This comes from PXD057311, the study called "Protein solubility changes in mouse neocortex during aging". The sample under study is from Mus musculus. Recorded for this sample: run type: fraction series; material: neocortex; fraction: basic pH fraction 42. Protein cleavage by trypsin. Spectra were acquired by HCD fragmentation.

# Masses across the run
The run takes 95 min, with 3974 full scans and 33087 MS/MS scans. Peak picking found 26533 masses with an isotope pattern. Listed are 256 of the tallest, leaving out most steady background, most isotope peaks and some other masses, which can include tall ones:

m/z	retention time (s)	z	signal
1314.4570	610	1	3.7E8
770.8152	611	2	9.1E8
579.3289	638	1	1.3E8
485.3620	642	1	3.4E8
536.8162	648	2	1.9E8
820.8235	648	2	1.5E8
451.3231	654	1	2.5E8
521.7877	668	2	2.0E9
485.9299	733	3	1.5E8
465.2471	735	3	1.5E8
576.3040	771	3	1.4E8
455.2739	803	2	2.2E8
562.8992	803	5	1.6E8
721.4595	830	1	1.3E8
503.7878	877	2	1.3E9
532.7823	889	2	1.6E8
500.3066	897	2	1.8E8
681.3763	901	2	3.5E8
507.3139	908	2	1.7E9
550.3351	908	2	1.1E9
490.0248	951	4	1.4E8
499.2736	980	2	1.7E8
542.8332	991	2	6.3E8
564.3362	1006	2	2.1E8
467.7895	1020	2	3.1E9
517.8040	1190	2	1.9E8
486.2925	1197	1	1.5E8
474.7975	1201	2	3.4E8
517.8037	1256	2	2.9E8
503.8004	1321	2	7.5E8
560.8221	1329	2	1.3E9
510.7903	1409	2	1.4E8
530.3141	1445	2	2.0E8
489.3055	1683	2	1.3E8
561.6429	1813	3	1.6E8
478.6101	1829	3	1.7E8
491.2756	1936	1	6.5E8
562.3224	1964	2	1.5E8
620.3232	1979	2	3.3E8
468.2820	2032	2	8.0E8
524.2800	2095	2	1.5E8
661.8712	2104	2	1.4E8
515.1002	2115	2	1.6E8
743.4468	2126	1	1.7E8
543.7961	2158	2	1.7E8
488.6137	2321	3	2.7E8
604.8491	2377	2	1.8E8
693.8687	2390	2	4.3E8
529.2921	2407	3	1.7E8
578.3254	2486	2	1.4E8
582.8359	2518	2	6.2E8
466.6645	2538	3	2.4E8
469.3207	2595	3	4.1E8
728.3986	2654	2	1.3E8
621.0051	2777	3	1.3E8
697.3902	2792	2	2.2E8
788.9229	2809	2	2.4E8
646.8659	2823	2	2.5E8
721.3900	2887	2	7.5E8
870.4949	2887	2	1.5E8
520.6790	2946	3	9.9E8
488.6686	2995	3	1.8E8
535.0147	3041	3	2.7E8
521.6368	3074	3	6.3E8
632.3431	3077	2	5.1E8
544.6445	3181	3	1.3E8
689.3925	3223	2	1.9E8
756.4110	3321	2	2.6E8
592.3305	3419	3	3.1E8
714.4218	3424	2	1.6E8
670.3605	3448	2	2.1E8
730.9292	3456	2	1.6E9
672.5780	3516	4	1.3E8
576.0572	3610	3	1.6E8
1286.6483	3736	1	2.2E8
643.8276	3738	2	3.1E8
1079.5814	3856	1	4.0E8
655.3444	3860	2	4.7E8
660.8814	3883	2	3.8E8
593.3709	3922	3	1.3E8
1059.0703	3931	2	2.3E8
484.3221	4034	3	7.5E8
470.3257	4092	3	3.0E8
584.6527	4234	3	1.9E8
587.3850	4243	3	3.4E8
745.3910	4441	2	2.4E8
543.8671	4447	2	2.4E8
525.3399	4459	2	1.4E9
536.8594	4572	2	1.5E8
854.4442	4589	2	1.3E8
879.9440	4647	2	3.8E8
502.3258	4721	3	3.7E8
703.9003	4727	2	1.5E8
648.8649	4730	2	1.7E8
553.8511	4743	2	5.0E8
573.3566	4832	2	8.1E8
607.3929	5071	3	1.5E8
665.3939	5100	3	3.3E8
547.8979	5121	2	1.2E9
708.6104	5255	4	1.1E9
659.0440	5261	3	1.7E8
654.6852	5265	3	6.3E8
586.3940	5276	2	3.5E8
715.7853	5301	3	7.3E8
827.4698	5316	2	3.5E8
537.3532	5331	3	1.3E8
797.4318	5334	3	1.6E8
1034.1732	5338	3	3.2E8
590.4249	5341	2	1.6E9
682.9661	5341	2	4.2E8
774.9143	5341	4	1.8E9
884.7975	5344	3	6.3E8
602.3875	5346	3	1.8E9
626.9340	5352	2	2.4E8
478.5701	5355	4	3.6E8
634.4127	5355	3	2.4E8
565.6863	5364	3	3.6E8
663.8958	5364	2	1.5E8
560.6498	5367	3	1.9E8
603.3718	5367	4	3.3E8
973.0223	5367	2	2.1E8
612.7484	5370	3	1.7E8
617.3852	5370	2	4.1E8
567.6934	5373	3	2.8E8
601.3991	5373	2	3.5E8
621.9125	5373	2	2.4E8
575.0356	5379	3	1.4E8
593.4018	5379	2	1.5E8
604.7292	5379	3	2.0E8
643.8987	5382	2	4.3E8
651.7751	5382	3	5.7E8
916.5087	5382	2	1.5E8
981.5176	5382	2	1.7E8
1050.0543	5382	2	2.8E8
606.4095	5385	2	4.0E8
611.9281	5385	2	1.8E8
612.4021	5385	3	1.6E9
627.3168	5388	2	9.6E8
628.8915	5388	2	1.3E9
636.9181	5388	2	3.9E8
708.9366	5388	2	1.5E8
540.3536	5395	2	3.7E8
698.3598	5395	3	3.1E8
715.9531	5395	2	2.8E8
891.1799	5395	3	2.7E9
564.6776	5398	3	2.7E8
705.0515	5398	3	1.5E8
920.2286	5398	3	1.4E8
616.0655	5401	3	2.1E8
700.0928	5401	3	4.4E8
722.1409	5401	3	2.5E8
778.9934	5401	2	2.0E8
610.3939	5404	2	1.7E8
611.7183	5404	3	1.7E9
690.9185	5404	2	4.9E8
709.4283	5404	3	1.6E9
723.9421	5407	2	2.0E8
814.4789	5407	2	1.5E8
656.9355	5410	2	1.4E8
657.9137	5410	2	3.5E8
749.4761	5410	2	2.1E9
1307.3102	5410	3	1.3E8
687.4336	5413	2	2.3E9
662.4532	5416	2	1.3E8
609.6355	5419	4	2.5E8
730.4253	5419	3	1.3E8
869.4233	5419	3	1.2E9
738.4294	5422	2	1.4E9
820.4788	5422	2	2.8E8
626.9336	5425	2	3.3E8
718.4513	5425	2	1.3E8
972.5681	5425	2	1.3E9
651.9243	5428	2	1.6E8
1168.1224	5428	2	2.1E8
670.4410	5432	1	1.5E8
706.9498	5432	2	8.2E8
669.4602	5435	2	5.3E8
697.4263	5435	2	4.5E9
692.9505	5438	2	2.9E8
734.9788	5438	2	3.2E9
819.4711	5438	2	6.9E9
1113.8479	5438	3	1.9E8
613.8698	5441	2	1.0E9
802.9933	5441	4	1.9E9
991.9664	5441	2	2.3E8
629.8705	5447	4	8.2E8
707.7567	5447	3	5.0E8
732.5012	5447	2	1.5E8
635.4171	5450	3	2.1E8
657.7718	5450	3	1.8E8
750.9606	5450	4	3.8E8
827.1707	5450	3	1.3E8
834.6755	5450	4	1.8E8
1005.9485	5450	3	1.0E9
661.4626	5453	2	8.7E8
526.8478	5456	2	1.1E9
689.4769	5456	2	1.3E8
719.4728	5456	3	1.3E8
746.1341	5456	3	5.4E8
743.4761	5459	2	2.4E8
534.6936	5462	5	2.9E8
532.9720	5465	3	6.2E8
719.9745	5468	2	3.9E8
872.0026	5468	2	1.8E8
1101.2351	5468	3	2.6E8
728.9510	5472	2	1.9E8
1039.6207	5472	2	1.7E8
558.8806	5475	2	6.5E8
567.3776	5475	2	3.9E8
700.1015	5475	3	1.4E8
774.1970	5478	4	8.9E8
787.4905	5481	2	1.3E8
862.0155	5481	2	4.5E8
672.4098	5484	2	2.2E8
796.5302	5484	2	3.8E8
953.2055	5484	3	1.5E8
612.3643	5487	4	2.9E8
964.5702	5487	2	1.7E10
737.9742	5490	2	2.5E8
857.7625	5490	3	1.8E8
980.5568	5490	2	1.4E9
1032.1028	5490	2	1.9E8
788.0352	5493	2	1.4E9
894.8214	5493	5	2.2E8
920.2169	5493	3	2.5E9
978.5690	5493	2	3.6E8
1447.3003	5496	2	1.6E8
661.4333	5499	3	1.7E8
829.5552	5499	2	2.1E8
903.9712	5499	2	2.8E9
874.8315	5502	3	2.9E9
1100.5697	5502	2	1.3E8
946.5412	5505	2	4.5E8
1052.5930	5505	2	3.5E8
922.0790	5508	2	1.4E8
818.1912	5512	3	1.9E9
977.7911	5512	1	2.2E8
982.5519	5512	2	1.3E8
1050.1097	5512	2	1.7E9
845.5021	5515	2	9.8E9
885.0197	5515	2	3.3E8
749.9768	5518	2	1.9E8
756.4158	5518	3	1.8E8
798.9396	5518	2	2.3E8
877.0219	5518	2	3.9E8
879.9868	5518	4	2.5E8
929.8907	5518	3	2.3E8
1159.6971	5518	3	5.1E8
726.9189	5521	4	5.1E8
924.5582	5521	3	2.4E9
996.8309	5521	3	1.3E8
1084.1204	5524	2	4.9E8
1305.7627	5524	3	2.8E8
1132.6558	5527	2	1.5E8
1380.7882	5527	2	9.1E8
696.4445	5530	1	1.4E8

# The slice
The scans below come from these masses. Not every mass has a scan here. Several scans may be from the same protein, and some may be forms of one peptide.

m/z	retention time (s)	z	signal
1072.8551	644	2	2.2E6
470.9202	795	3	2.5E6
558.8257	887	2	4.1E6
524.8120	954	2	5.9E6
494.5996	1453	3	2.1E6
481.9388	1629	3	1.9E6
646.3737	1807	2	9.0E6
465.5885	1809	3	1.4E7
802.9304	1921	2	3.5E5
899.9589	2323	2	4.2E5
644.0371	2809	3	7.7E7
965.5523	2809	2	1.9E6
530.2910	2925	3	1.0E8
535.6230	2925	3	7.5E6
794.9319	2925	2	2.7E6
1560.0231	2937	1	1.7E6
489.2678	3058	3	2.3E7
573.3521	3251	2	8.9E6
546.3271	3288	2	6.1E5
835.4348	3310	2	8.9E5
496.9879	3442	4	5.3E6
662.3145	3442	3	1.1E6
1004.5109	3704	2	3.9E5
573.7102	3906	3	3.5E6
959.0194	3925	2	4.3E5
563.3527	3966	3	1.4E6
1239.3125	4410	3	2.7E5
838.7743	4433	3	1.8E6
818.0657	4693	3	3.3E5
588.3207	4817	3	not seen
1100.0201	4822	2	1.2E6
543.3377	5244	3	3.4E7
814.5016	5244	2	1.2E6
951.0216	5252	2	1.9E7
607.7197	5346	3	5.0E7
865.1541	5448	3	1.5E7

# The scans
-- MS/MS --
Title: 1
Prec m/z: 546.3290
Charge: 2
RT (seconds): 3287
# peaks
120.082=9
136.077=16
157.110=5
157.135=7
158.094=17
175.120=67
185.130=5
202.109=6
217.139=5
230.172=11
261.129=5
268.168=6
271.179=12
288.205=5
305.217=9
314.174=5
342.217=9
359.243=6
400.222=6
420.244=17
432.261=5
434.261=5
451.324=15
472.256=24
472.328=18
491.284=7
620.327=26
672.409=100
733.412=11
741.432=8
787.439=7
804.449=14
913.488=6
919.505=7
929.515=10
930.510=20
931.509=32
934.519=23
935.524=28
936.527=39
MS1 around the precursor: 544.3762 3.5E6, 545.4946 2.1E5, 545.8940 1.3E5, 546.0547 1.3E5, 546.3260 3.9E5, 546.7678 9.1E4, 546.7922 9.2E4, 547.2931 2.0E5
Candidate peptides:
#1 [+304.2071]-EGEIALR - 0.99
Matched peaks:
175.120	y1
620.327	b3
472.328	y4
158.094	y1-NH3
804.449	b5
271.179	y2-NH3
733.412	b4
305.217	whole tag
342.217	y3-NH3
491.284	b2
359.243	y3
314.174	internal EIA
434.261	b1
288.205	y2
157.110	y1-H2O

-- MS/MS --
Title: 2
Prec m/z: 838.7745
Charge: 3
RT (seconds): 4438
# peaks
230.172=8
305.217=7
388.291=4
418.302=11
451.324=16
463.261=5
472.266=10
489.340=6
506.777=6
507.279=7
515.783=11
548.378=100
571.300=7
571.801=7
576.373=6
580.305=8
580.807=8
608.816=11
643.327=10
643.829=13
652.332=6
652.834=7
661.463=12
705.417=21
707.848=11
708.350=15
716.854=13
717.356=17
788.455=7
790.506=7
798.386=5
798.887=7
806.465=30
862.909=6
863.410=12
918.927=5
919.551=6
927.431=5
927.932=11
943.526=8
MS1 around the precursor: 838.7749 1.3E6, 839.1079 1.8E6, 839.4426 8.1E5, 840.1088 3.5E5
Candidate peptides:
#1 [+304.2071]-IASETHSEGSEYEELPK[+304.2071] - 0.99
Matched peaks:
548.378	y2
806.465	b5
705.417	b4
717.356	b11 2+ 13C
451.324	y1
708.350	b11-H2O 2+ 13C
716.854	b11 2+
643.829	b10-H2O 2+ 13C
661.463	y3
608.816	b9 2+
707.848	b11-H2O 2+
515.783	b7 2+
418.302	b1
643.327	b10-H2O 2+
472.266	b6 2+
580.807	b8 2+ 13C
580.305	b8 2+
943.526	b6
571.801	b8-H2O 2+ 13C
571.300	b8-H2O 2+
305.217	whole tag
790.506	y4
652.834	b10 2+ 13C
788.455	b5-H2O
507.279	b7-H2O 2+ 13C
798.887	b12 2+ 13C
576.373	b3
506.777	b7-H2O 2+
919.551	y5
489.340	b2
652.332	b10 2+
862.909	b13 2+
927.431	b14 2+
463.261	b6-H2O 2+
798.386	b12 2+

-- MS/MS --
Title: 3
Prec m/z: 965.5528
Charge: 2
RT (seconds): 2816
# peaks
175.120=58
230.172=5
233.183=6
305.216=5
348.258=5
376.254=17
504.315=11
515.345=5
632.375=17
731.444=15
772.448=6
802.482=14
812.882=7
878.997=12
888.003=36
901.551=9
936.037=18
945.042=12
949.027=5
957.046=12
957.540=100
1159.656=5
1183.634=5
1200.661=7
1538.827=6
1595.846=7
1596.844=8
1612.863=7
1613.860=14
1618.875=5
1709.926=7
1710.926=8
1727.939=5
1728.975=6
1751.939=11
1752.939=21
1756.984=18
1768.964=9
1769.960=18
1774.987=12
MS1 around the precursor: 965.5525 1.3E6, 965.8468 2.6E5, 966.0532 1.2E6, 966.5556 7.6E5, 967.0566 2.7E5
Candidate peptides:
#1 [+304.2071]-AQQVAVQEQEIARR - 0.99
Matched peaks:
175.120	y1
632.375	b3
376.254	b1
731.444	b4
802.482	b5
957.046	p-NH3 2+
504.315	b2
901.551	b6
772.448	y6
305.216	whole tag
348.258	a1
515.345	y4

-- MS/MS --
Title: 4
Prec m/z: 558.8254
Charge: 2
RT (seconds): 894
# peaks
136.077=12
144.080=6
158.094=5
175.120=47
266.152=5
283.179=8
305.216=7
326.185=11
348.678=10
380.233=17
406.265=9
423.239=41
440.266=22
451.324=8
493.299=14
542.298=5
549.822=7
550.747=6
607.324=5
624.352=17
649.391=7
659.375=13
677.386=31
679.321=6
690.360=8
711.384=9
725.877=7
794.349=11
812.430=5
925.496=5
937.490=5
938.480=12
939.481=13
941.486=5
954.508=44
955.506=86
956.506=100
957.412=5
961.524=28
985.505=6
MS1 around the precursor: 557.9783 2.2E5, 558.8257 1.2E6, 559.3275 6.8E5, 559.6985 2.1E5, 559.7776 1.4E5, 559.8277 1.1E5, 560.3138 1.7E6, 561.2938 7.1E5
Candidate peptides:
#1 [+304.2071]-TSPSPPAR - 0.99
Matched peaks:
175.120	y1
423.239	y4-NH3
677.386	b4
440.266	y4
624.352	y6
493.299	b2
659.375	b4-H2O
326.185	y3-NH3
711.384	y7
406.265	b1
649.391	a4
305.216	whole tag
549.822	p-H2O 2+
266.152	internal PPA
158.094	y1-NH3
607.324	y6-NH3

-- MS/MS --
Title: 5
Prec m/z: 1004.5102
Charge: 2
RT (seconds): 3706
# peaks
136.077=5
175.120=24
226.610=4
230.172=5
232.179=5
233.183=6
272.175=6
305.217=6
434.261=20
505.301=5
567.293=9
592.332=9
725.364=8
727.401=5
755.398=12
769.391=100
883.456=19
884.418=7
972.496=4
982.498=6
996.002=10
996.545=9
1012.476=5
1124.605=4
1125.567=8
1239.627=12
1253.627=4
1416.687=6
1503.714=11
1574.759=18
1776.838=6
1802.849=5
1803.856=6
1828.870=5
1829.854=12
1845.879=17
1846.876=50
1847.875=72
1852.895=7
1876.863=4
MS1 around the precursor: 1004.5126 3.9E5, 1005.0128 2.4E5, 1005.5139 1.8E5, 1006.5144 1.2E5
Candidate peptides:
#1 [+304.2071]-EASYQLQDTTGYTAR - 0.99
Matched peaks:
769.391	y7
175.120	y1
434.261	b1
883.456	b5
1574.759	y14
1239.627	b8
755.398	b4
1503.714	y13
996.002	p-NH3 2+
996.545	b6
567.293	y5
592.332	b3
1125.567	y10
884.418	y8
1416.687	y12
305.217	whole tag
505.301	b2
136.077	immonium Y
1012.476	y9
727.401	a4
1124.605	b7
1253.627	y11

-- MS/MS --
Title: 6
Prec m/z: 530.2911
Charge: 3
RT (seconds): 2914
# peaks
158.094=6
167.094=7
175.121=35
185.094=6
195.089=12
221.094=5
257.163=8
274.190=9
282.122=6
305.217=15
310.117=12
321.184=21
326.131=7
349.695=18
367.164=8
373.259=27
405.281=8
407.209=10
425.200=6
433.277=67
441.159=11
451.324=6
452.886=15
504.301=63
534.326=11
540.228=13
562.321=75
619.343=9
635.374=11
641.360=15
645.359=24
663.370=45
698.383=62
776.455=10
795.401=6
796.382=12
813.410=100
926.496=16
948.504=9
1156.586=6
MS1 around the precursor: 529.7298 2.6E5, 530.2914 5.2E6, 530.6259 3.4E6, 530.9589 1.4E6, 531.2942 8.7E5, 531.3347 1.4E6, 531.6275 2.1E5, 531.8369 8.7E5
Candidate peptides:
#1 [+304.2071]-QETLDGHMVVR - 0.99
Matched peaks:
813.410	y7
562.321	b2
433.277	b1
504.301	y4
698.383	y6
663.370	b3
175.121	y1
373.259	y3
645.359	b3-H2O
321.184	y5 2+
349.695	y6 2+
926.496	y8
305.217	whole tag
641.360	y5
310.117	internal DGH
796.382	y7-NH3
195.089	internal GH
441.159	internal DGHM
534.326	a2
635.374	a3
407.209	y7 2+
776.455	b4
948.504	b6
274.190	y2
405.281	a1
257.163	y2-NH3
167.094	internal GH-CO
326.131	internal GHM
795.401	y7-H2O
158.094	y1-NH3
1156.586	y10
425.200	internal GHMV

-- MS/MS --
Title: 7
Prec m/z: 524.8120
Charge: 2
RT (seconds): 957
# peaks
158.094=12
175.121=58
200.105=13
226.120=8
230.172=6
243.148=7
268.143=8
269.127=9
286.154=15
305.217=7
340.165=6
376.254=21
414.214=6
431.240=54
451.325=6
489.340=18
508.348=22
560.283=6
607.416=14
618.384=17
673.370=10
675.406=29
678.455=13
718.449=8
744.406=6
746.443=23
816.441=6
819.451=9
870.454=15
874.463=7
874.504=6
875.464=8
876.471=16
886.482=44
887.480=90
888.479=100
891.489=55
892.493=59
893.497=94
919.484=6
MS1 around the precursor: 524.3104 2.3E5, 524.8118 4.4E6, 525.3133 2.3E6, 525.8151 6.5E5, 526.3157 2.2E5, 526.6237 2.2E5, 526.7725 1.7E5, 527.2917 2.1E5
Candidate peptides:
#1 [+304.2071]-AIEGAQR - 0.99
Matched peaks:
175.121	y1
431.240	y4
675.406	b4
746.443	b5
376.254	b1
489.340	b2
618.384	b3
286.154	y2-NH3
158.094	y1-NH3
673.370	y6
718.449	a5
305.217	whole tag
414.214	y4-NH3
874.504	b6
560.283	y5

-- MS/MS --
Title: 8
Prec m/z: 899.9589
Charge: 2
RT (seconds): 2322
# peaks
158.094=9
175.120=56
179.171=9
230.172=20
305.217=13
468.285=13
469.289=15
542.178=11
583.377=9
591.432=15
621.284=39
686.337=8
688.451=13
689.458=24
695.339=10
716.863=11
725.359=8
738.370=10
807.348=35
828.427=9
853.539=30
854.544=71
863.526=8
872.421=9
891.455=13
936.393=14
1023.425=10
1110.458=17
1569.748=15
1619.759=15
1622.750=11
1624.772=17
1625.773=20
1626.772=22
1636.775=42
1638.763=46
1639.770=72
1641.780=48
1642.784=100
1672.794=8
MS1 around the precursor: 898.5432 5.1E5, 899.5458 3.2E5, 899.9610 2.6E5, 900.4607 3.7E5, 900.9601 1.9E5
Candidate peptides:
#1 [+42.0106]-TLK[+304.2071]SSEGEGGNSMR - 0.99
Matched peaks:
175.120	y1
621.284	y6
807.348	y8
689.458	b3
1110.458	y11
936.393	y9
305.217	whole tag
1023.425	y10
738.370	b12-H2O 2+
828.427	y13 2+
158.094	y1-NH3
863.526	b5

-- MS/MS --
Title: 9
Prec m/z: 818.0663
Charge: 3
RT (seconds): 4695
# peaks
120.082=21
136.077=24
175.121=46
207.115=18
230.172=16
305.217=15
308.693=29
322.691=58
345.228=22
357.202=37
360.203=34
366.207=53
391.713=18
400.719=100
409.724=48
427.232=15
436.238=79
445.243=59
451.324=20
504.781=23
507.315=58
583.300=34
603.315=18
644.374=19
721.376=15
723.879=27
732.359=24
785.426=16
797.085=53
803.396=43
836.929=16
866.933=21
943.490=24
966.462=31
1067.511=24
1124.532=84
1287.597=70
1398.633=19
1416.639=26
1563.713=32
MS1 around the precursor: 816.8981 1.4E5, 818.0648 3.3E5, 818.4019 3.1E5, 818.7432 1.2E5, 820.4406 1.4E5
Candidate peptides:
#1 [+304.2071]-TTHSSAFEYGTYAEEEGLR - 0.99
Matched peaks:
400.719	b5-H2O 2+
1124.532	y10
436.238	b6-H2O 2+
1287.597	y11
445.243	b6 2+
322.691	b3 2+
507.315	b2
366.207	b4 2+
409.724	b5 2+
175.121	y1
803.396	y7
357.202	b4-H2O 2+
583.300	b8 2+
1563.713	y13
966.462	y8
1416.639	y12
136.077	immonium Y
1067.511	y9
732.359	y6
345.228	y3
120.082	immonium F
1398.633	y12-H2O
644.374	b3
603.315	y5
305.217	whole tag

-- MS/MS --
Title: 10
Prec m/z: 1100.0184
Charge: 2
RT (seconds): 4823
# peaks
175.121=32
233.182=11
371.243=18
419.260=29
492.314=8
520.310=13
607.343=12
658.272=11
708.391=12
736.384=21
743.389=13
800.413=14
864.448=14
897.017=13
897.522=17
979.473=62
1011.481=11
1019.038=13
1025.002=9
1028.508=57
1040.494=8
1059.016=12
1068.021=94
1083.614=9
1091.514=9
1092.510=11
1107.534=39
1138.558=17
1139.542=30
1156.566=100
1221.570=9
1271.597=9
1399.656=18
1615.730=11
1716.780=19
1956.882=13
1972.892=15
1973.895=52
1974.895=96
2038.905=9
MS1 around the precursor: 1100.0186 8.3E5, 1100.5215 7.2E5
Candidate peptides:
#1 [+304.2071]-NTSEQDQPMGGWEM[+15.9949]IR - 0.60
#2 [+304.2071]-NTSEQDQPM[+15.9949]GGWEMIR - 0.40
Matched peaks (best match):
1156.566	y10-CH4SO
1068.021	p-CH4SO 2+
979.473	b6
1028.508	y9-CH4SO
1107.534	b7
175.121	y1
419.260	b1
736.384	b4
1716.780	y15-CH4SO
1399.656	y12-CH4SO
371.243	y3-CH4SO
800.413	y7-CH4SO
864.448	b5
743.389	y6-CH4SO
520.310	b2
708.391	a4
607.343	b3
1092.510	y9
1615.730	y14-CH4SO
658.272	internal PMGGWE
1271.597	y11-CH4SO
1091.514	p-NH3 2+
492.314	a2

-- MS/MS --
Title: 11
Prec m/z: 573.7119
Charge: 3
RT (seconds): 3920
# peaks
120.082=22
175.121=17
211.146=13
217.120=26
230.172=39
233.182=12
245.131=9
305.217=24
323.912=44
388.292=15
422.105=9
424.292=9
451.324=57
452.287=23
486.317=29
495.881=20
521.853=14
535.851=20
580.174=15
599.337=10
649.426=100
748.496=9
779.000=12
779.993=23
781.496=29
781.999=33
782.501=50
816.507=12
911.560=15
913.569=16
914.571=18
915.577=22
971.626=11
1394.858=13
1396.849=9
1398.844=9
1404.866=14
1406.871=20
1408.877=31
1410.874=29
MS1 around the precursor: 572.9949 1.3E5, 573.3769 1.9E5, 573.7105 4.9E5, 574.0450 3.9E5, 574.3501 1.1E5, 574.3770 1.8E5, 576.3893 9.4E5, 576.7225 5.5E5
Candidate peptides:
#1 [+304.2071]-FSK[+304.2071]VPTK[+304.2071] - 0.90
Matched peaks:
649.426	y3
451.324	y1
486.317	b3 2+
305.217	whole tag
452.287	b1
120.082	immonium F
535.851	b4 2+
971.626	b3
748.496	y4
424.292	a1

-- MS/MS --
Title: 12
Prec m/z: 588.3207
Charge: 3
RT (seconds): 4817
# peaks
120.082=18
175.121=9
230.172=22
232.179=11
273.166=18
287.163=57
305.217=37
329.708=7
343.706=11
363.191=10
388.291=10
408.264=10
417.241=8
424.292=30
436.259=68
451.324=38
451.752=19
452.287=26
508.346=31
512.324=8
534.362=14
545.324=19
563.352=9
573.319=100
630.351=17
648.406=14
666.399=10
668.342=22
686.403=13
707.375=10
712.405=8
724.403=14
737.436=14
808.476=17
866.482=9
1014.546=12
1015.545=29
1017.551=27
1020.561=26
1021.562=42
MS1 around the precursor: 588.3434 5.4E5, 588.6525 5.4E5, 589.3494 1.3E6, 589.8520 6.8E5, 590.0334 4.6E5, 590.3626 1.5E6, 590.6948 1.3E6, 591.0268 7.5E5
Candidate peptides:
#1 [+304.2071]-MHIFSMNM[+15.9949]K[+304.2071] - 0.95
Matched peaks:
573.319	b2
436.259	b1
287.163	b2 2+
451.324	y1
305.217	whole tag
451.752	b5-H2O 2+
545.324	a2
120.082	immonium F
648.406	y3-CH4SO
534.362	y2-CH4SO
686.403	b3
343.706	b3 2+
408.264	a1
866.482	y5-CH4SO
417.241	b4 2+
712.405	y3

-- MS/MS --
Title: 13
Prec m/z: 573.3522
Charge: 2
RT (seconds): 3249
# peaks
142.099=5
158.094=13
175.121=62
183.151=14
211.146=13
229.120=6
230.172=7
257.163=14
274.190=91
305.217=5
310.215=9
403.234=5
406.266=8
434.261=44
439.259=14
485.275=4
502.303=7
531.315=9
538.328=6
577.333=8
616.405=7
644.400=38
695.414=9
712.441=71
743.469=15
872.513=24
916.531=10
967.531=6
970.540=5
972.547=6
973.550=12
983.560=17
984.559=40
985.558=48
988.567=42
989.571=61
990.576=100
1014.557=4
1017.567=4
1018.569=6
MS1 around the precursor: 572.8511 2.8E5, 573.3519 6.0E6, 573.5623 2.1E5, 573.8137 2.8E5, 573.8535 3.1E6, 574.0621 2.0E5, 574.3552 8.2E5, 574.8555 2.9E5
Candidate peptides:
#1 [+304.2071]-EPIVEVR - 0.99
Matched peaks:
274.190	y2
712.441	y6
175.121	y1
434.261	b1
644.400	b3
872.513	b5
743.469	b4
439.259	internal PIVE
257.163	y2-NH3
183.151	internal PI-CO
158.094	y1-NH3
211.146	internal PI
531.315	b2
310.215	internal PIV
695.414	y6-NH3
406.266	a1
616.405	a3
502.303	y4
229.120	internal VE
538.328	internal PIVEV
305.217	whole tag
403.234	y3
485.275	y4-NH3

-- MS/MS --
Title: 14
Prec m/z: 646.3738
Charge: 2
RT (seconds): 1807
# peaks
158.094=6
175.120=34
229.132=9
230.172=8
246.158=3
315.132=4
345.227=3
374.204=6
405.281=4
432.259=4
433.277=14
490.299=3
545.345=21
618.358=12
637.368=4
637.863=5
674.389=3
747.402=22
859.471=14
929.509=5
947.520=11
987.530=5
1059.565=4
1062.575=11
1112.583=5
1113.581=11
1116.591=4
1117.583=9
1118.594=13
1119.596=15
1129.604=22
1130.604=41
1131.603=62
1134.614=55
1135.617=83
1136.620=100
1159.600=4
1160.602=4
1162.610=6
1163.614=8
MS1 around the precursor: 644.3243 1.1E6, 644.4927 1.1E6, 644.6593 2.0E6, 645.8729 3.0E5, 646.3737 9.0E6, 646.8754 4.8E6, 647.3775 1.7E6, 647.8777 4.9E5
Candidate peptides:
#1 [+304.2071]-QGQELSVAR - 0.99
Matched peaks:
175.120	y1
747.402	b4
545.345	y5
859.471	y8
433.277	b1
618.358	b3
947.520	b6
229.132	y2-NH3
158.094	y1-NH3
929.509	b6-H2O
637.863	p-NH3 2+
405.281	a1
637.368	p-H2O 2+
315.132	internal GQE
432.259	y4
246.158	y2
674.389	y6
490.299	b2
345.227	y3

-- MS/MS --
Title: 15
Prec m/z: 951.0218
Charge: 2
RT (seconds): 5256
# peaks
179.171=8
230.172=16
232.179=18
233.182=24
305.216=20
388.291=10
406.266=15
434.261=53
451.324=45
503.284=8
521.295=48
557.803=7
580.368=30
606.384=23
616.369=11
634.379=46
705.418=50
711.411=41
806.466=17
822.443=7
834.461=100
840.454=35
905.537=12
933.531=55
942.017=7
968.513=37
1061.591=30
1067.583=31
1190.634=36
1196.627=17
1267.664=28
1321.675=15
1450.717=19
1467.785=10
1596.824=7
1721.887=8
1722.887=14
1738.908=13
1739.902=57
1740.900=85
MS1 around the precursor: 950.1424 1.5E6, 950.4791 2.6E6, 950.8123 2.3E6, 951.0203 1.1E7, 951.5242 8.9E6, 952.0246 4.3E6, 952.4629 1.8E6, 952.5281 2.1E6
Candidate peptides:
#1 [+304.2071]-ESIAEVQEMEK[+304.2071] - 0.99
Matched peaks:
834.461	b5
933.531	b6
434.261	b1
705.418	b4
521.295	b2
634.379	b3
451.324	y1
711.411	y3
968.513	y5
1190.634	b8
840.454	y4
1067.583	y6
1061.591	b7
580.368	y2
1267.664	y8
606.384	a3
305.216	whole tag
1450.717	b10
1196.627	y7
806.466	a5
1321.675	b9
406.266	a1
905.537	a6
616.369	b3-H2O
1467.785	y10
503.284	b2-H2O
822.443	y4-H2O
942.017	p-H2O 2+

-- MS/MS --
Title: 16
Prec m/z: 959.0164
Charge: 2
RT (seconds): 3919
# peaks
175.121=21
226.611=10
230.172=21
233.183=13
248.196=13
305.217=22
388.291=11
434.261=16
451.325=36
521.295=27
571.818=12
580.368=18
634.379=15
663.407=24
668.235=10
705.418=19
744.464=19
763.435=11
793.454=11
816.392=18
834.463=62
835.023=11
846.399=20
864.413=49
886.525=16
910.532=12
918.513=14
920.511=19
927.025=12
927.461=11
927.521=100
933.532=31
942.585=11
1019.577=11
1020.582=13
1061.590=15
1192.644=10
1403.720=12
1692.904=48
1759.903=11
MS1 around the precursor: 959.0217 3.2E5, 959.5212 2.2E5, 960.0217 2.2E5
Against scan 15, the neutral mass is about 15.99 Da heavier. The peaks in common include that scan's b2, b3, b4, b5, b6, b7, y1 and y2.
Candidate peptides:
#1 [+304.2071]-ESIAEVQEM[+15.9949]EK[+304.2071] - 0.99
Matched peaks:
834.463	b5
451.325	y1
933.532	b6
521.295	b2
663.407	y3-CH4SO
305.217	whole tag
705.418	b4
920.511	y5-CH4SO
580.368	y2
434.261	b1
634.379	b3
1061.590	b7
1020.582	y6-CH4SO 13C
927.025	p-CH4SO 2+
1019.577	y6-CH4SO

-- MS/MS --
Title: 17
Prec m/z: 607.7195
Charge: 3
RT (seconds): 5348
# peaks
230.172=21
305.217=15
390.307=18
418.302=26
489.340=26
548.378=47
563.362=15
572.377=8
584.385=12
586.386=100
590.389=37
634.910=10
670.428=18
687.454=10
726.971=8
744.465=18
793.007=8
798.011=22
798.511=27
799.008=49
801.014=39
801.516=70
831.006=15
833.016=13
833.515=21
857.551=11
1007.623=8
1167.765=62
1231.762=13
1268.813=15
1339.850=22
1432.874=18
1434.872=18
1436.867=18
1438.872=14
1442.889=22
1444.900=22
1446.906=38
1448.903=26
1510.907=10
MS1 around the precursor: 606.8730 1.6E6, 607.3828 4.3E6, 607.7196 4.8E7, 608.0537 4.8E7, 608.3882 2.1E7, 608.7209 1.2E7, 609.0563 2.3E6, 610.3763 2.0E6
Candidate peptides:
#1 [+304.2071]-LATPGLM[+15.9949]IRPK[+304.2071] - 0.99
Matched peaks:
586.386	p-CH4SO 3+
1167.765	y8-CH4SO
548.378	y2
590.389	b3
489.340	b2
418.302	b1
1339.850	y10-CH4SO
390.307	a1
744.465	b5
1268.813	y9-CH4SO
305.217	whole tag
1231.762	y8
857.551	b6
687.454	y3-NH3
572.377	b3-H2O

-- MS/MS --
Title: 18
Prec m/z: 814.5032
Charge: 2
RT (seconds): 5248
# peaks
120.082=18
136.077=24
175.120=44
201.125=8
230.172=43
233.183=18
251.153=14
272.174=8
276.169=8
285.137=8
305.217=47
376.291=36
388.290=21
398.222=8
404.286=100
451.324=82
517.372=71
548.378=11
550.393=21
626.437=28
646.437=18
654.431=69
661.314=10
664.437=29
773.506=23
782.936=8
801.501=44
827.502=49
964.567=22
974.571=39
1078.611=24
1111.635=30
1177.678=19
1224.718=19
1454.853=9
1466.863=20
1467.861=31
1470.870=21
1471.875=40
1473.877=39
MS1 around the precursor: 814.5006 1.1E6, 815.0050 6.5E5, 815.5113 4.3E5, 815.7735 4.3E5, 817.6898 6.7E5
Candidate peptides:
#1 [+304.2071]-VLHFYNVK[+304.2071] - 0.99
Matched peaks:
404.286	b1
451.324	y1
517.372	b2
654.431	b3
827.502	y4
305.217	whole tag
801.501	b4
974.571	y5
376.291	a1
1111.635	y6
664.437	y3
626.437	a3
136.077	immonium Y
1078.611	b6
773.506	a4
964.567	b5
550.393	y2
1224.718	y7
1177.678	b7
120.082	immonium F
251.153	internal LH
398.222	internal LHF
285.137	internal HF

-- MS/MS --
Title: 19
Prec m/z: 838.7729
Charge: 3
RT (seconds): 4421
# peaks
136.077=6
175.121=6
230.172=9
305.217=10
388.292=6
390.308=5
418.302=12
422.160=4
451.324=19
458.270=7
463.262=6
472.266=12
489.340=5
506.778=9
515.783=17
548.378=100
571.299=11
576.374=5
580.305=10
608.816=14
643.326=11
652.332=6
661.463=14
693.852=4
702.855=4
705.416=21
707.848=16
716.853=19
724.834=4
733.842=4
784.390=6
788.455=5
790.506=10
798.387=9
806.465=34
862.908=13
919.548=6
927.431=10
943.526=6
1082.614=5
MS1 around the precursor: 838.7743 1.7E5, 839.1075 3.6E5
The same precursor as scan 2 and at about the same time. Recurring here: that scan's b12 2+, b13 2+, b14 2+, y1, y2, y3, y4 and y5.
Candidate peptides:
#1 [+304.2071]-IASETHSEGSEYEELPK[+304.2071] - 0.99
Matched peaks:
548.378	y2
806.465	b5
705.416	b4
716.853	b11 2+
451.324	y1
515.783	b7 2+
707.848	b11-H2O 2+
608.816	b9 2+
661.463	y3
862.908	b13 2+
472.266	b6 2+
418.302	b1
571.299	b8-H2O 2+
643.326	b10-H2O 2+
580.305	b8 2+
927.431	b14 2+
305.217	whole tag
790.506	y4
506.778	b7-H2O 2+
798.387	b12 2+
943.526	b6
463.262	b6-H2O 2+
652.332	b10 2+
919.548	y5
136.077	immonium Y
489.340	b2
788.455	b5-H2O
576.374	b3
390.308	a1
1082.614	y6
422.160	internal EYE

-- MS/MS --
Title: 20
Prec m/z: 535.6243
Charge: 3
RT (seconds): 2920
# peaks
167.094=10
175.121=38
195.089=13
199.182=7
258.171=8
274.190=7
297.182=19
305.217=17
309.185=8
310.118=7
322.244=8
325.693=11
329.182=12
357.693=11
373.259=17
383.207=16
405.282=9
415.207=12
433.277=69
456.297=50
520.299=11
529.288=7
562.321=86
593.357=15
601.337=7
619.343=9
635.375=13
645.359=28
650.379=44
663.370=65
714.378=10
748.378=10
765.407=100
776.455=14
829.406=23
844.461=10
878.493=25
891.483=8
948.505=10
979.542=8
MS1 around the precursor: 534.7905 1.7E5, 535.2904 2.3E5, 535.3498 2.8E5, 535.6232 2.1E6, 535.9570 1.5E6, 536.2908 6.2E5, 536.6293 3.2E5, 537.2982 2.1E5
Against scan 6, the neutral mass is about 16.00 Da heavier. Shared peaks include scan 6's b1, b2, b3, b4, b6, y1, y2 and y3. Shifted by that mass, divided by the ion's charge: scan 6's y4 to 520.299, y5 2+ to 329.182, y6 to 714.378, y6 2+ to 357.693, y7 to 829.406.
Candidate peptides:
#1 [+304.2071]-QETLDGHM[+15.9949]VVR - 0.99
Matched peaks:
765.407	y7-CH4SO
562.321	b2
433.277	b1
663.370	b3
456.297	y4-CH4SO
650.379	y6-CH4SO
175.121	y1
645.359	b3-H2O
878.493	y8-CH4SO
829.406	y7
297.182	y5-CH4SO 2+
373.259	y3
305.217	whole tag
383.207	y7-CH4SO 2+
593.357	y5-CH4SO
776.455	b4
195.089	internal GH
635.375	a3
415.207	y7 2+
329.182	y5 2+
357.693	y6 2+
520.299	y4
325.693	y6-CH4SO 2+
714.378	y6
167.094	internal GH-CO
948.505	b6
405.282	a1
891.483	b5
979.542	y9-CH4SO
274.190	y2
310.118	internal DGH

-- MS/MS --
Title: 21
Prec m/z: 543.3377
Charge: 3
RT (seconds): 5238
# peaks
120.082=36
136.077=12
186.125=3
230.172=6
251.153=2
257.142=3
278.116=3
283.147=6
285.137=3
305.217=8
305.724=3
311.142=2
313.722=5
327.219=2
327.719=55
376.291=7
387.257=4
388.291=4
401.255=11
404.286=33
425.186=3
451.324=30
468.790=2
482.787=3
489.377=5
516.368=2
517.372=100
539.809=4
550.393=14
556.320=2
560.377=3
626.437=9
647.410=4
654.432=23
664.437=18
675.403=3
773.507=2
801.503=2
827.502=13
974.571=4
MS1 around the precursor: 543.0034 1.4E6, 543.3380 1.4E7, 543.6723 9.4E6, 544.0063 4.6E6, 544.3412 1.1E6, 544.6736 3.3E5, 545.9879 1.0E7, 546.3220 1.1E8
Same neutral mass as scan 18, in a different charge state and at about the same time. Recurring here: scan 18's b2, b3, b4, y1, y2, y3, y4 and y5.
Candidate peptides:
#1 [+304.2071]-VLHFYNVK[+304.2071] - 0.99
Matched peaks:
517.372	b2
327.719	b3 2+
120.082	immonium F
404.286	b1
451.324	y1
654.432	b3
664.437	y3
550.393	y2
827.502	y4
136.077	immonium Y
401.255	b4 2+
626.437	a3
305.217	whole tag
376.291	a1
283.147	internal FY-CO
489.377	a2
647.410	y3-NH3
539.809	b6 2+
974.571	y5
257.142	internal HF-CO
482.787	b5 2+
285.137	internal HF
278.116	internal YN
425.186	internal FYN
251.153	internal LH
801.503	b4
556.320	y6 2+
311.142	internal FY
773.507	a4

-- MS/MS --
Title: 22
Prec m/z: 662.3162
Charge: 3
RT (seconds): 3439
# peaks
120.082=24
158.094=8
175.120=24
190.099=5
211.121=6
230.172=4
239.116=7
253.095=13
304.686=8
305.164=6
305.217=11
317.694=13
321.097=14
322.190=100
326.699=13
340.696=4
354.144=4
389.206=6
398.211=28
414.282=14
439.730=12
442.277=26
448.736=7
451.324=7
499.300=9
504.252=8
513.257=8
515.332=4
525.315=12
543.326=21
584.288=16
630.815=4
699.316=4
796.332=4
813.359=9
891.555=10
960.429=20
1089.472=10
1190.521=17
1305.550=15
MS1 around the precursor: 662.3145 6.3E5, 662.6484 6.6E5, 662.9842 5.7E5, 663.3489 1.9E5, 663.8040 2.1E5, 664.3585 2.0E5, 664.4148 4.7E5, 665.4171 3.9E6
Candidate peptides:
#1 [+304.2071]-HTHDTEFNDFDFR - 0.99
Matched peaks:
322.190	y2
398.211	b4 2+
442.277	b1
120.082	immonium F
175.120	y1
543.326	b2
960.429	y7
1190.521	y9
584.288	y4
1305.550	y10
414.282	a1
253.095	internal HD
525.315	b2-H2O
439.730	b5-H2O 2+
305.217	whole tag
1089.472	y8
813.359	y6
158.094	y1-NH3
513.257	b6 2+
504.252	b6-H2O 2+
239.116	internal TH
448.736	b5 2+
305.164	y2-NH3
211.121	internal TH-CO
389.206	b4-H2O 2+
354.144	internal THD
340.696	b3 2+
699.316	y5
796.332	y6-NH3
515.332	a2

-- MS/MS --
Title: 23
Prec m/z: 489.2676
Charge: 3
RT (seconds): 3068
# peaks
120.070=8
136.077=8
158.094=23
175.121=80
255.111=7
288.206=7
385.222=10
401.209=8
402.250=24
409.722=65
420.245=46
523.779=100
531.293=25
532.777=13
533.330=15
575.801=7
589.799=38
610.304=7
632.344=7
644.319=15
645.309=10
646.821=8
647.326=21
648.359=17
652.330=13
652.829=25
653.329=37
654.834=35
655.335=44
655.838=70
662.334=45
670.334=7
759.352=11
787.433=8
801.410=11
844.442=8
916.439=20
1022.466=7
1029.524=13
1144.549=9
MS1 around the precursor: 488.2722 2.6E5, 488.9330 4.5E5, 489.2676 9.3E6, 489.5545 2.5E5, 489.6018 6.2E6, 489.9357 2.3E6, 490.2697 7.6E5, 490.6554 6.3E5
Candidate peptides:
#1 [+304.2071]-DLDRMENIR - 0.99
Matched peaks:
523.779	y8 2+
175.121	y1
409.722	y6 2+
420.245	b1
662.334	y5
589.799	b7 2+
531.293	y4
402.250	y3
158.094	y1-NH3
916.439	y7-NH3
648.359	b3
533.330	b2
644.319	y5-H2O
532.777	b6 2+
1029.524	y8-NH3
801.410	y6-NH3
645.309	y5-NH3
385.222	y3-NH3
401.209	y6-NH3 2+
787.433	b4-NH3
288.206	y2

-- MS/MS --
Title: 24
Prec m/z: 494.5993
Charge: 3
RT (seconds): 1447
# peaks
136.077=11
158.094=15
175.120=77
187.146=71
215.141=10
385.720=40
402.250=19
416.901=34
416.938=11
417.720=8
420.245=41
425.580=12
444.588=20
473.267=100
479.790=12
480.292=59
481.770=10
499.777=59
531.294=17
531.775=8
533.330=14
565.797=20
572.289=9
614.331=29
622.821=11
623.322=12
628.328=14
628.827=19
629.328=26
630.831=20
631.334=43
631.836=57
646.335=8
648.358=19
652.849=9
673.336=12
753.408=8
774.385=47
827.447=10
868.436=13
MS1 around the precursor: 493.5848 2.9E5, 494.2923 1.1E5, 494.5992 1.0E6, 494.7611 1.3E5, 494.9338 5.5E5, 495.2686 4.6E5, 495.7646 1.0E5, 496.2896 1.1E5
Compared with scan 23, the neutral mass is about 16.00 Da heavier. Shared peaks include scan 23's b1, b2, b3, y1, y3 and y4. Moved by the same mass, divided by the ion's charge: that scan's y6 2+ to 417.720, y8 2+ to 531.775.
Candidate peptides:
#1 [+304.2071]-DLDRM[+15.9949]ENIR - 0.99
Matched peaks:
473.267	p-CH4SO 3+
175.120	y1
499.777	y8-CH4SO 2+
420.245	b1
385.720	y6-CH4SO 2+
614.331	y5-CH4SO
648.358	b3
402.250	y3
531.294	y4
158.094	y1-NH3
533.330	b2
417.720	y6 2+
531.775	y8 2+

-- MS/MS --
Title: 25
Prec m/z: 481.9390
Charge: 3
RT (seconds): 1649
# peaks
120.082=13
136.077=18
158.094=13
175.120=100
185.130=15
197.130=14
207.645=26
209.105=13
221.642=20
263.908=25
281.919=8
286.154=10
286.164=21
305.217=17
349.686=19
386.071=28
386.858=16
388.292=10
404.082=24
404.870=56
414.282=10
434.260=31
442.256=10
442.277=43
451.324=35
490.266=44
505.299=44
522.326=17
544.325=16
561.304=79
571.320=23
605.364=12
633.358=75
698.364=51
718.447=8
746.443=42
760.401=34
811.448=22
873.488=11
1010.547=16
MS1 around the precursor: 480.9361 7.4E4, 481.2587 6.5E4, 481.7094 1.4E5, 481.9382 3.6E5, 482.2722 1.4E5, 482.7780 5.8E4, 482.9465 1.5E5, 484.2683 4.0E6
Candidate peptides:
#1 [+304.2071]-EAQLHASLDR - 0.99
Matched peaks:
175.120	y1
561.304	y5
633.358	b3
698.364	y6
505.299	b2
490.266	y4
746.443	b4
434.260	b1
811.448	y7
349.686	y6 2+
305.217	whole tag
1010.547	y9
209.105	internal HA
158.094	y1-NH3
605.364	a3
442.256	b5 2+
718.447	a4

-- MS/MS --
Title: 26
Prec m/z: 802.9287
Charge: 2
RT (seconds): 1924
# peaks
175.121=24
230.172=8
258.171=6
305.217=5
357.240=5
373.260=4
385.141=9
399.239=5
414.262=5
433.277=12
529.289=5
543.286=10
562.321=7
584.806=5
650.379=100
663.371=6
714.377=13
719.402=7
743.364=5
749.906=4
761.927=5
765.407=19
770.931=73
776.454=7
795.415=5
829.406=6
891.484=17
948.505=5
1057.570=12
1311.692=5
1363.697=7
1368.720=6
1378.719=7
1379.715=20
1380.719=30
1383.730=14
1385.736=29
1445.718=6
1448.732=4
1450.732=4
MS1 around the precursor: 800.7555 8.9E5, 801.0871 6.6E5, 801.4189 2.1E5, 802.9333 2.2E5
The same neutral mass as scan 20, in a different charge state, but 17 min earlier. The peaks in common include that scan's b3, b4, b5, b6, y1, y3, y6 and y7.
Candidate peptides:
#1 [+304.2071]-QETLDGHM[+15.9949]VVR - 0.99
Matched peaks:
650.379	y6-CH4SO
770.931	p-CH4SO 2+
175.121	y1
765.407	y7-CH4SO
891.484	b5
714.377	y6
433.277	b1
543.286	b7 2+
562.321	b2
776.454	b4
663.371	b3
829.406	y7
305.217	whole tag
948.505	b6
373.260	y3

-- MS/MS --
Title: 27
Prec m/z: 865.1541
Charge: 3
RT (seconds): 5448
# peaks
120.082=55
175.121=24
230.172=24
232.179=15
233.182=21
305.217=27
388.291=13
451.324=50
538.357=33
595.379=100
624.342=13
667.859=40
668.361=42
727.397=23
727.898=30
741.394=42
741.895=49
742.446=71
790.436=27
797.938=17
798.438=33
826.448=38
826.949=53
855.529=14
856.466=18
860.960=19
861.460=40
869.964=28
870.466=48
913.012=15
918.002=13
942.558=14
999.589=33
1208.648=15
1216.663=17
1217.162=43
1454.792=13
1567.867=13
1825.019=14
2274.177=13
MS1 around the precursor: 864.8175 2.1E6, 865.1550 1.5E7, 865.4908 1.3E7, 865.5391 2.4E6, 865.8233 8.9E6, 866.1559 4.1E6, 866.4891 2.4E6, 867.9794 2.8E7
Candidate peptides:
#1 [+304.2071]-SQRPVSNSSSFLGSLFGSK[+304.2071] - 0.99
Matched peaks:
595.379	y3
742.446	y4
120.082	immonium F
826.949	b13 2+ 13C
451.324	y1
741.895	b11 2+ 13C
870.466	b14 2+ 13C
741.394	b11 2+
668.361	b10 2+ 13C
861.460	y14 2+
667.859	b10 2+
826.448	b13 2+
999.589	y7
538.357	y2
869.964	b14 2+
305.217	whole tag
860.960	b14-H2O 2+
797.938	b12 2+
855.529	y5
918.002	b15-NH3 2+
624.342	b9 2+

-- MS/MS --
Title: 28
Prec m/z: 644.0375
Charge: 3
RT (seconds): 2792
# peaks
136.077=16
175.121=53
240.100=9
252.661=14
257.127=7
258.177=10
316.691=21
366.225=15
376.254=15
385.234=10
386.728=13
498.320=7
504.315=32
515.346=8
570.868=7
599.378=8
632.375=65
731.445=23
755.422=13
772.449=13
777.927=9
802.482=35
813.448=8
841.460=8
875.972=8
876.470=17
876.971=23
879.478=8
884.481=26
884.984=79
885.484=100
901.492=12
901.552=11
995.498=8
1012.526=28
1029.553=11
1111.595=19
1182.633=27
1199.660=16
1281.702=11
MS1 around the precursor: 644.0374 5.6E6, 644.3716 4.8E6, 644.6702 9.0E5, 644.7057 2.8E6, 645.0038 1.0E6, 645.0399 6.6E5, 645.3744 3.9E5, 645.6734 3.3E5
The same neutral mass as scan 3, at another charge and at about the same time. The peaks in common include scan 3's b2, b3, b4, b5, b6, y1, y4 and y6.
Candidate peptides:
#1 [+304.2071]-AQQVAVQEQEIARR - 0.99
Matched peaks:
632.375	b3
175.121	y1
802.482	b5
504.315	b2
1012.526	y8-NH3
1182.633	y10-NH3
731.445	b4
1111.595	y9-NH3
1199.660	y10
376.254	b1
755.422	y6-NH3
386.728	y6 2+
772.449	y6
901.492	y7
901.552	b6
1029.553	y8
1281.702	y11-NH3
385.234	y3-NH3
258.177	y4 2+
777.927	y13 2+
515.346	y4
498.320	y4-NH3
257.127	internal QQ

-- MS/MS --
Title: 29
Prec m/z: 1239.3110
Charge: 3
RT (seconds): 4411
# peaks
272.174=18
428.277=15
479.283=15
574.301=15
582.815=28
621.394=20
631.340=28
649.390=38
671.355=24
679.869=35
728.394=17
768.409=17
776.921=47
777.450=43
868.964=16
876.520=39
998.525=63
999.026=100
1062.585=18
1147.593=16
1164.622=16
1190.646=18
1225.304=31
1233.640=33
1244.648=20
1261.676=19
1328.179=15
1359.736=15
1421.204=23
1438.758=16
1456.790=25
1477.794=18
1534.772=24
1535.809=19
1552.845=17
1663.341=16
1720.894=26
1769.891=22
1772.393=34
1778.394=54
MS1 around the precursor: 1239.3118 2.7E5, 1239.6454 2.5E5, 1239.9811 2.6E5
Candidate peptides:
#1 [+304.2071]-SSGIQVGEQSTVQDSATPSPPPPPPQPSTERPR - 0.99
Matched peaks:
999.026	y19 2+ 13C
998.525	y19 2+
776.921	y14 2+
777.450	b5
876.520	b6
649.390	b4
679.869	y12 2+
1233.640	p-NH3 3+
582.815	y10 2+
631.340	y11 2+
1720.894	b14
671.355	y12-NH3 2+
621.394	a4
1244.648	y11-NH3
1261.676	y11
1535.809	y14-NH3
272.174	y2
1062.585	b8
1477.794	b12
1190.646	b9
768.409	y14-NH3 2+
728.394	y13 2+
1552.845	y14
1147.593	y10-NH3
1438.758	y13-NH3
868.964	y16 2+
1164.622	y10
574.301	y10-NH3 2+
428.277	y3
479.283	b2

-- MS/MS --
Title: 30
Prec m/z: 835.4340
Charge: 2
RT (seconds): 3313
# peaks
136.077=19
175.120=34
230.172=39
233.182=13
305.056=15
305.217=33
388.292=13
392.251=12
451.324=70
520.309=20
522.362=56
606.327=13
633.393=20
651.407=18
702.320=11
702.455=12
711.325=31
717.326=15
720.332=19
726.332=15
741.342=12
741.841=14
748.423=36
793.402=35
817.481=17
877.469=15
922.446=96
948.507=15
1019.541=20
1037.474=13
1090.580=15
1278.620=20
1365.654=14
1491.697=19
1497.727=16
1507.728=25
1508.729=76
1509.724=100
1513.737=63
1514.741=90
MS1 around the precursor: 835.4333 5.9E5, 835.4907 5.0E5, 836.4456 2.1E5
Candidate peptides:
#1 [+304.2071]-SGALDEAAAYQNR - 0.99
Matched peaks:
922.446	y8
748.423	b5
793.402	y7
175.120	y1
305.217	whole tag
633.393	b4
520.309	b3
1019.541	b8
1278.620	y12
136.077	immonium Y
948.507	b7
1090.580	b9
877.469	b6
1037.474	y9
392.251	b1

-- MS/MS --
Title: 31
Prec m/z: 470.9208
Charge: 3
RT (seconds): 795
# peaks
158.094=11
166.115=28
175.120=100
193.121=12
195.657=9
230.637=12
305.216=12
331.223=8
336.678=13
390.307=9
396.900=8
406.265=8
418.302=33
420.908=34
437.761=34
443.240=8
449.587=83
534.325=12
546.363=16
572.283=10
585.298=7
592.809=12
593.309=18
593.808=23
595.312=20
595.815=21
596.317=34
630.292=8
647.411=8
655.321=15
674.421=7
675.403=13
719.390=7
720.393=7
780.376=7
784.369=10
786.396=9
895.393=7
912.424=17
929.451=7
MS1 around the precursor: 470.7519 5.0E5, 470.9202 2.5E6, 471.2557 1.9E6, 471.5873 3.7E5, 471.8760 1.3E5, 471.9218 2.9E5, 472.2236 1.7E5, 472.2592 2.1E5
Candidate peptides:
#1 [+304.2071]-IQEM[+15.9949]EERR - 0.99
Matched peaks:
175.120	y1
449.587	p-CH4SO 3+
418.302	b1
166.115	y2 2+
546.363	b2
675.403	b3
305.216	whole tag
230.637	y3 2+
158.094	y1-NH3
572.283	y4-NH3
390.307	a1
331.223	y2
443.240	y3-NH3
647.411	a3
929.451	y7-CH4SO

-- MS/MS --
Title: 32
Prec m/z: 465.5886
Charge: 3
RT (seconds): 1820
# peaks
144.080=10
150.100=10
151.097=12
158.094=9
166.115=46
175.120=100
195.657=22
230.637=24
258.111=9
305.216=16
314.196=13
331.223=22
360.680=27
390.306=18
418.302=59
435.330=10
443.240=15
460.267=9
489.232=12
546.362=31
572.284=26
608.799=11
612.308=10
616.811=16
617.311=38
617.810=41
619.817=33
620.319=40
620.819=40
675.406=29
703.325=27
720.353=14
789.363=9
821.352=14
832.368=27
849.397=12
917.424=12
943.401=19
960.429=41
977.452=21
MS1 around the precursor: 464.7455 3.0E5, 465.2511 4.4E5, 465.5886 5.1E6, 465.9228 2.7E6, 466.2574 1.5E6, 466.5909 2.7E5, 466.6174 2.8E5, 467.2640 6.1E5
Relative to scan 31, this peptide measures about 16.00 Da lighter. Recurring here: that scan's b1, b2, b3, y1, y2, y2 2+ and y3 2+.
Candidate peptides:
#1 [+304.2071]-IQEMEERR - 0.99
Matched peaks:
175.120	y1
418.302	b1
166.115	y2 2+
960.429	y7-NH3
546.362	b2
675.406	b3
360.680	y5 2+
832.368	y6-NH3
703.325	y5-NH3
572.284	y4-NH3
230.637	y3 2+
331.223	y2
977.452	y7
390.306	a1
305.216	whole tag
443.240	y3-NH3
720.353	y5
314.196	y2-NH3
849.397	y6
489.232	y7 2+
258.111	internal QE
460.267	y3
158.094	y1-NH3

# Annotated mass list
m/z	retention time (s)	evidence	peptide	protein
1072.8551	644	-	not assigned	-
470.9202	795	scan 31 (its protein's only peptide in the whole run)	[+304.2071]-IQEM[+15.9949]EERR	Fnbp1 (rests on one peptide)
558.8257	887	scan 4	[+304.2071]-TSPSPPAR	Ccdc177
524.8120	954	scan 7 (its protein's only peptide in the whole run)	[+304.2071]-AIEGAQR	Jph1 (rests on one peptide)
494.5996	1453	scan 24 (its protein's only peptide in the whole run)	[+304.2071]-DLDRM[+15.9949]ENIR	Apeh (rests on one peptide)
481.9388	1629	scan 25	[+304.2071]-EAQLHASLDR	Ccdc177
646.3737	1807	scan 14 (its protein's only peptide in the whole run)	[+304.2071]-QGQELSVAR	Ubxn1 (rests on one peptide)
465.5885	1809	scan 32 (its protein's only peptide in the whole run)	[+304.2071]-IQEMEERR	Fnbp1 (rests on one peptide)
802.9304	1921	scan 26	[+304.2071]-QETLDGHM[+15.9949]VVR	a variant or close relative of Ncam1
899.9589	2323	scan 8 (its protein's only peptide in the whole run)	[+42.0106]-TLK[+304.2071]SSEGEGGNSMR	Mpp1 (rests on one peptide)
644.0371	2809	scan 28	[+304.2071]-AQQVAVQEQEIARR	Flot1
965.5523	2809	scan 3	[+304.2071]-AQQVAVQEQEIARR	Flot1
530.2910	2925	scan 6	[+304.2071]-QETLDGHMVVR	a variant or close relative of Ncam1
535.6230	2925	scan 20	[+304.2071]-QETLDGHM[+15.9949]VVR	a variant or close relative of Ncam1
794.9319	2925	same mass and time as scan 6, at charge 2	[+304.2071]-QETLDGHMVVR	a variant or close relative of Ncam1
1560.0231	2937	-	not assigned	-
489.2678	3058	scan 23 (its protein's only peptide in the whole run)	[+304.2071]-DLDRMENIR	Apeh (rests on one peptide)
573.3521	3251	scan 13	[+304.2071]-EPIVEVR	Ncam1
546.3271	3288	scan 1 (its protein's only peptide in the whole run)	[+304.2071]-EGEIALR	Acsm4 (rests on one peptide)
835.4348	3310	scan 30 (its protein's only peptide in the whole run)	[+304.2071]-SGALDEAAAYQNR	Ar (rests on one peptide)
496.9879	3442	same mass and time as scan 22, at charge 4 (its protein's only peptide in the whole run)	[+304.2071]-HTHDTEFNDFDFR	Ajap1 (rests on one peptide)
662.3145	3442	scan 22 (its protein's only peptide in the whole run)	[+304.2071]-HTHDTEFNDFDFR	Ajap1 (rests on one peptide)
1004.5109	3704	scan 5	[+304.2071]-EASYQLQDTTGYTAR	Iqsec2
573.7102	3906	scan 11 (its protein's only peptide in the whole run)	[+304.2071]-FSK[+304.2071]VPTK[+304.2071]	Get3 (rests on one peptide)
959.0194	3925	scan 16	[+304.2071]-ESIAEVQEM[+15.9949]EK[+304.2071]	Iqsec2
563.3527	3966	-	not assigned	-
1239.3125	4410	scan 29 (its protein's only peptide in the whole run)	[+304.2071]-SSGIQVGEQSTVQDSATPSPPPPPPQPSTERPR	Ambra1 (rests on one peptide)
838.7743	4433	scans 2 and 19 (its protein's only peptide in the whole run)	[+304.2071]-IASETHSEGSEYEELPK[+304.2071]	Prrc2b (rests on one peptide)
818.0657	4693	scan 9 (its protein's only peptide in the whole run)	[+304.2071]-TTHSSAFEYGTYAEEEGLR	Igsf3 (rests on one peptide)
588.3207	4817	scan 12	[+304.2071]-MHIFSMNM[+15.9949]K[+304.2071]	Uba2
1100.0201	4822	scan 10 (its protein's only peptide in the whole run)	[+304.2071]-NTSEQDQPMGGWEM[+15.9949]IR (site uncertain)	Lmnb1 (rests on one peptide)
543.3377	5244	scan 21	[+304.2071]-VLHFYNVK[+304.2071]	Sec24c
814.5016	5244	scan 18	[+304.2071]-VLHFYNVK[+304.2071]	Sec24c
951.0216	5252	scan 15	[+304.2071]-ESIAEVQEMEK[+304.2071]	Iqsec2
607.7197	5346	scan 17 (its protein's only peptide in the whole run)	[+304.2071]-LATPGLM[+15.9949]IRPK[+304.2071]	Atp1b2 (rests on one peptide)
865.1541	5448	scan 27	[+304.2071]-SQRPVSNSSSFLGSLFGSK[+304.2071]	Iqsec2

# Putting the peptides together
- Scans 4 and 25: 2 peptides of Coiled-coil domain-containing protein 177 (Ccdc177, Q3UHB8). These scans cover residues 208-215 and 696-705 of its 706 residues.
- Scans 5, 15, 16 and 27: 3 peptides of IQ motif and SEC7 domain-containing protein 2 (Iqsec2, Q5DU25). These scans cover residues 136-150, 1068-1078 and 1184-1202 of its 1478 residues.
- Scans 6, 13, 20 and 26: 2 peptides of Neural cell adhesion molecule 1 (Ncam1, P13595) or of its close relatives.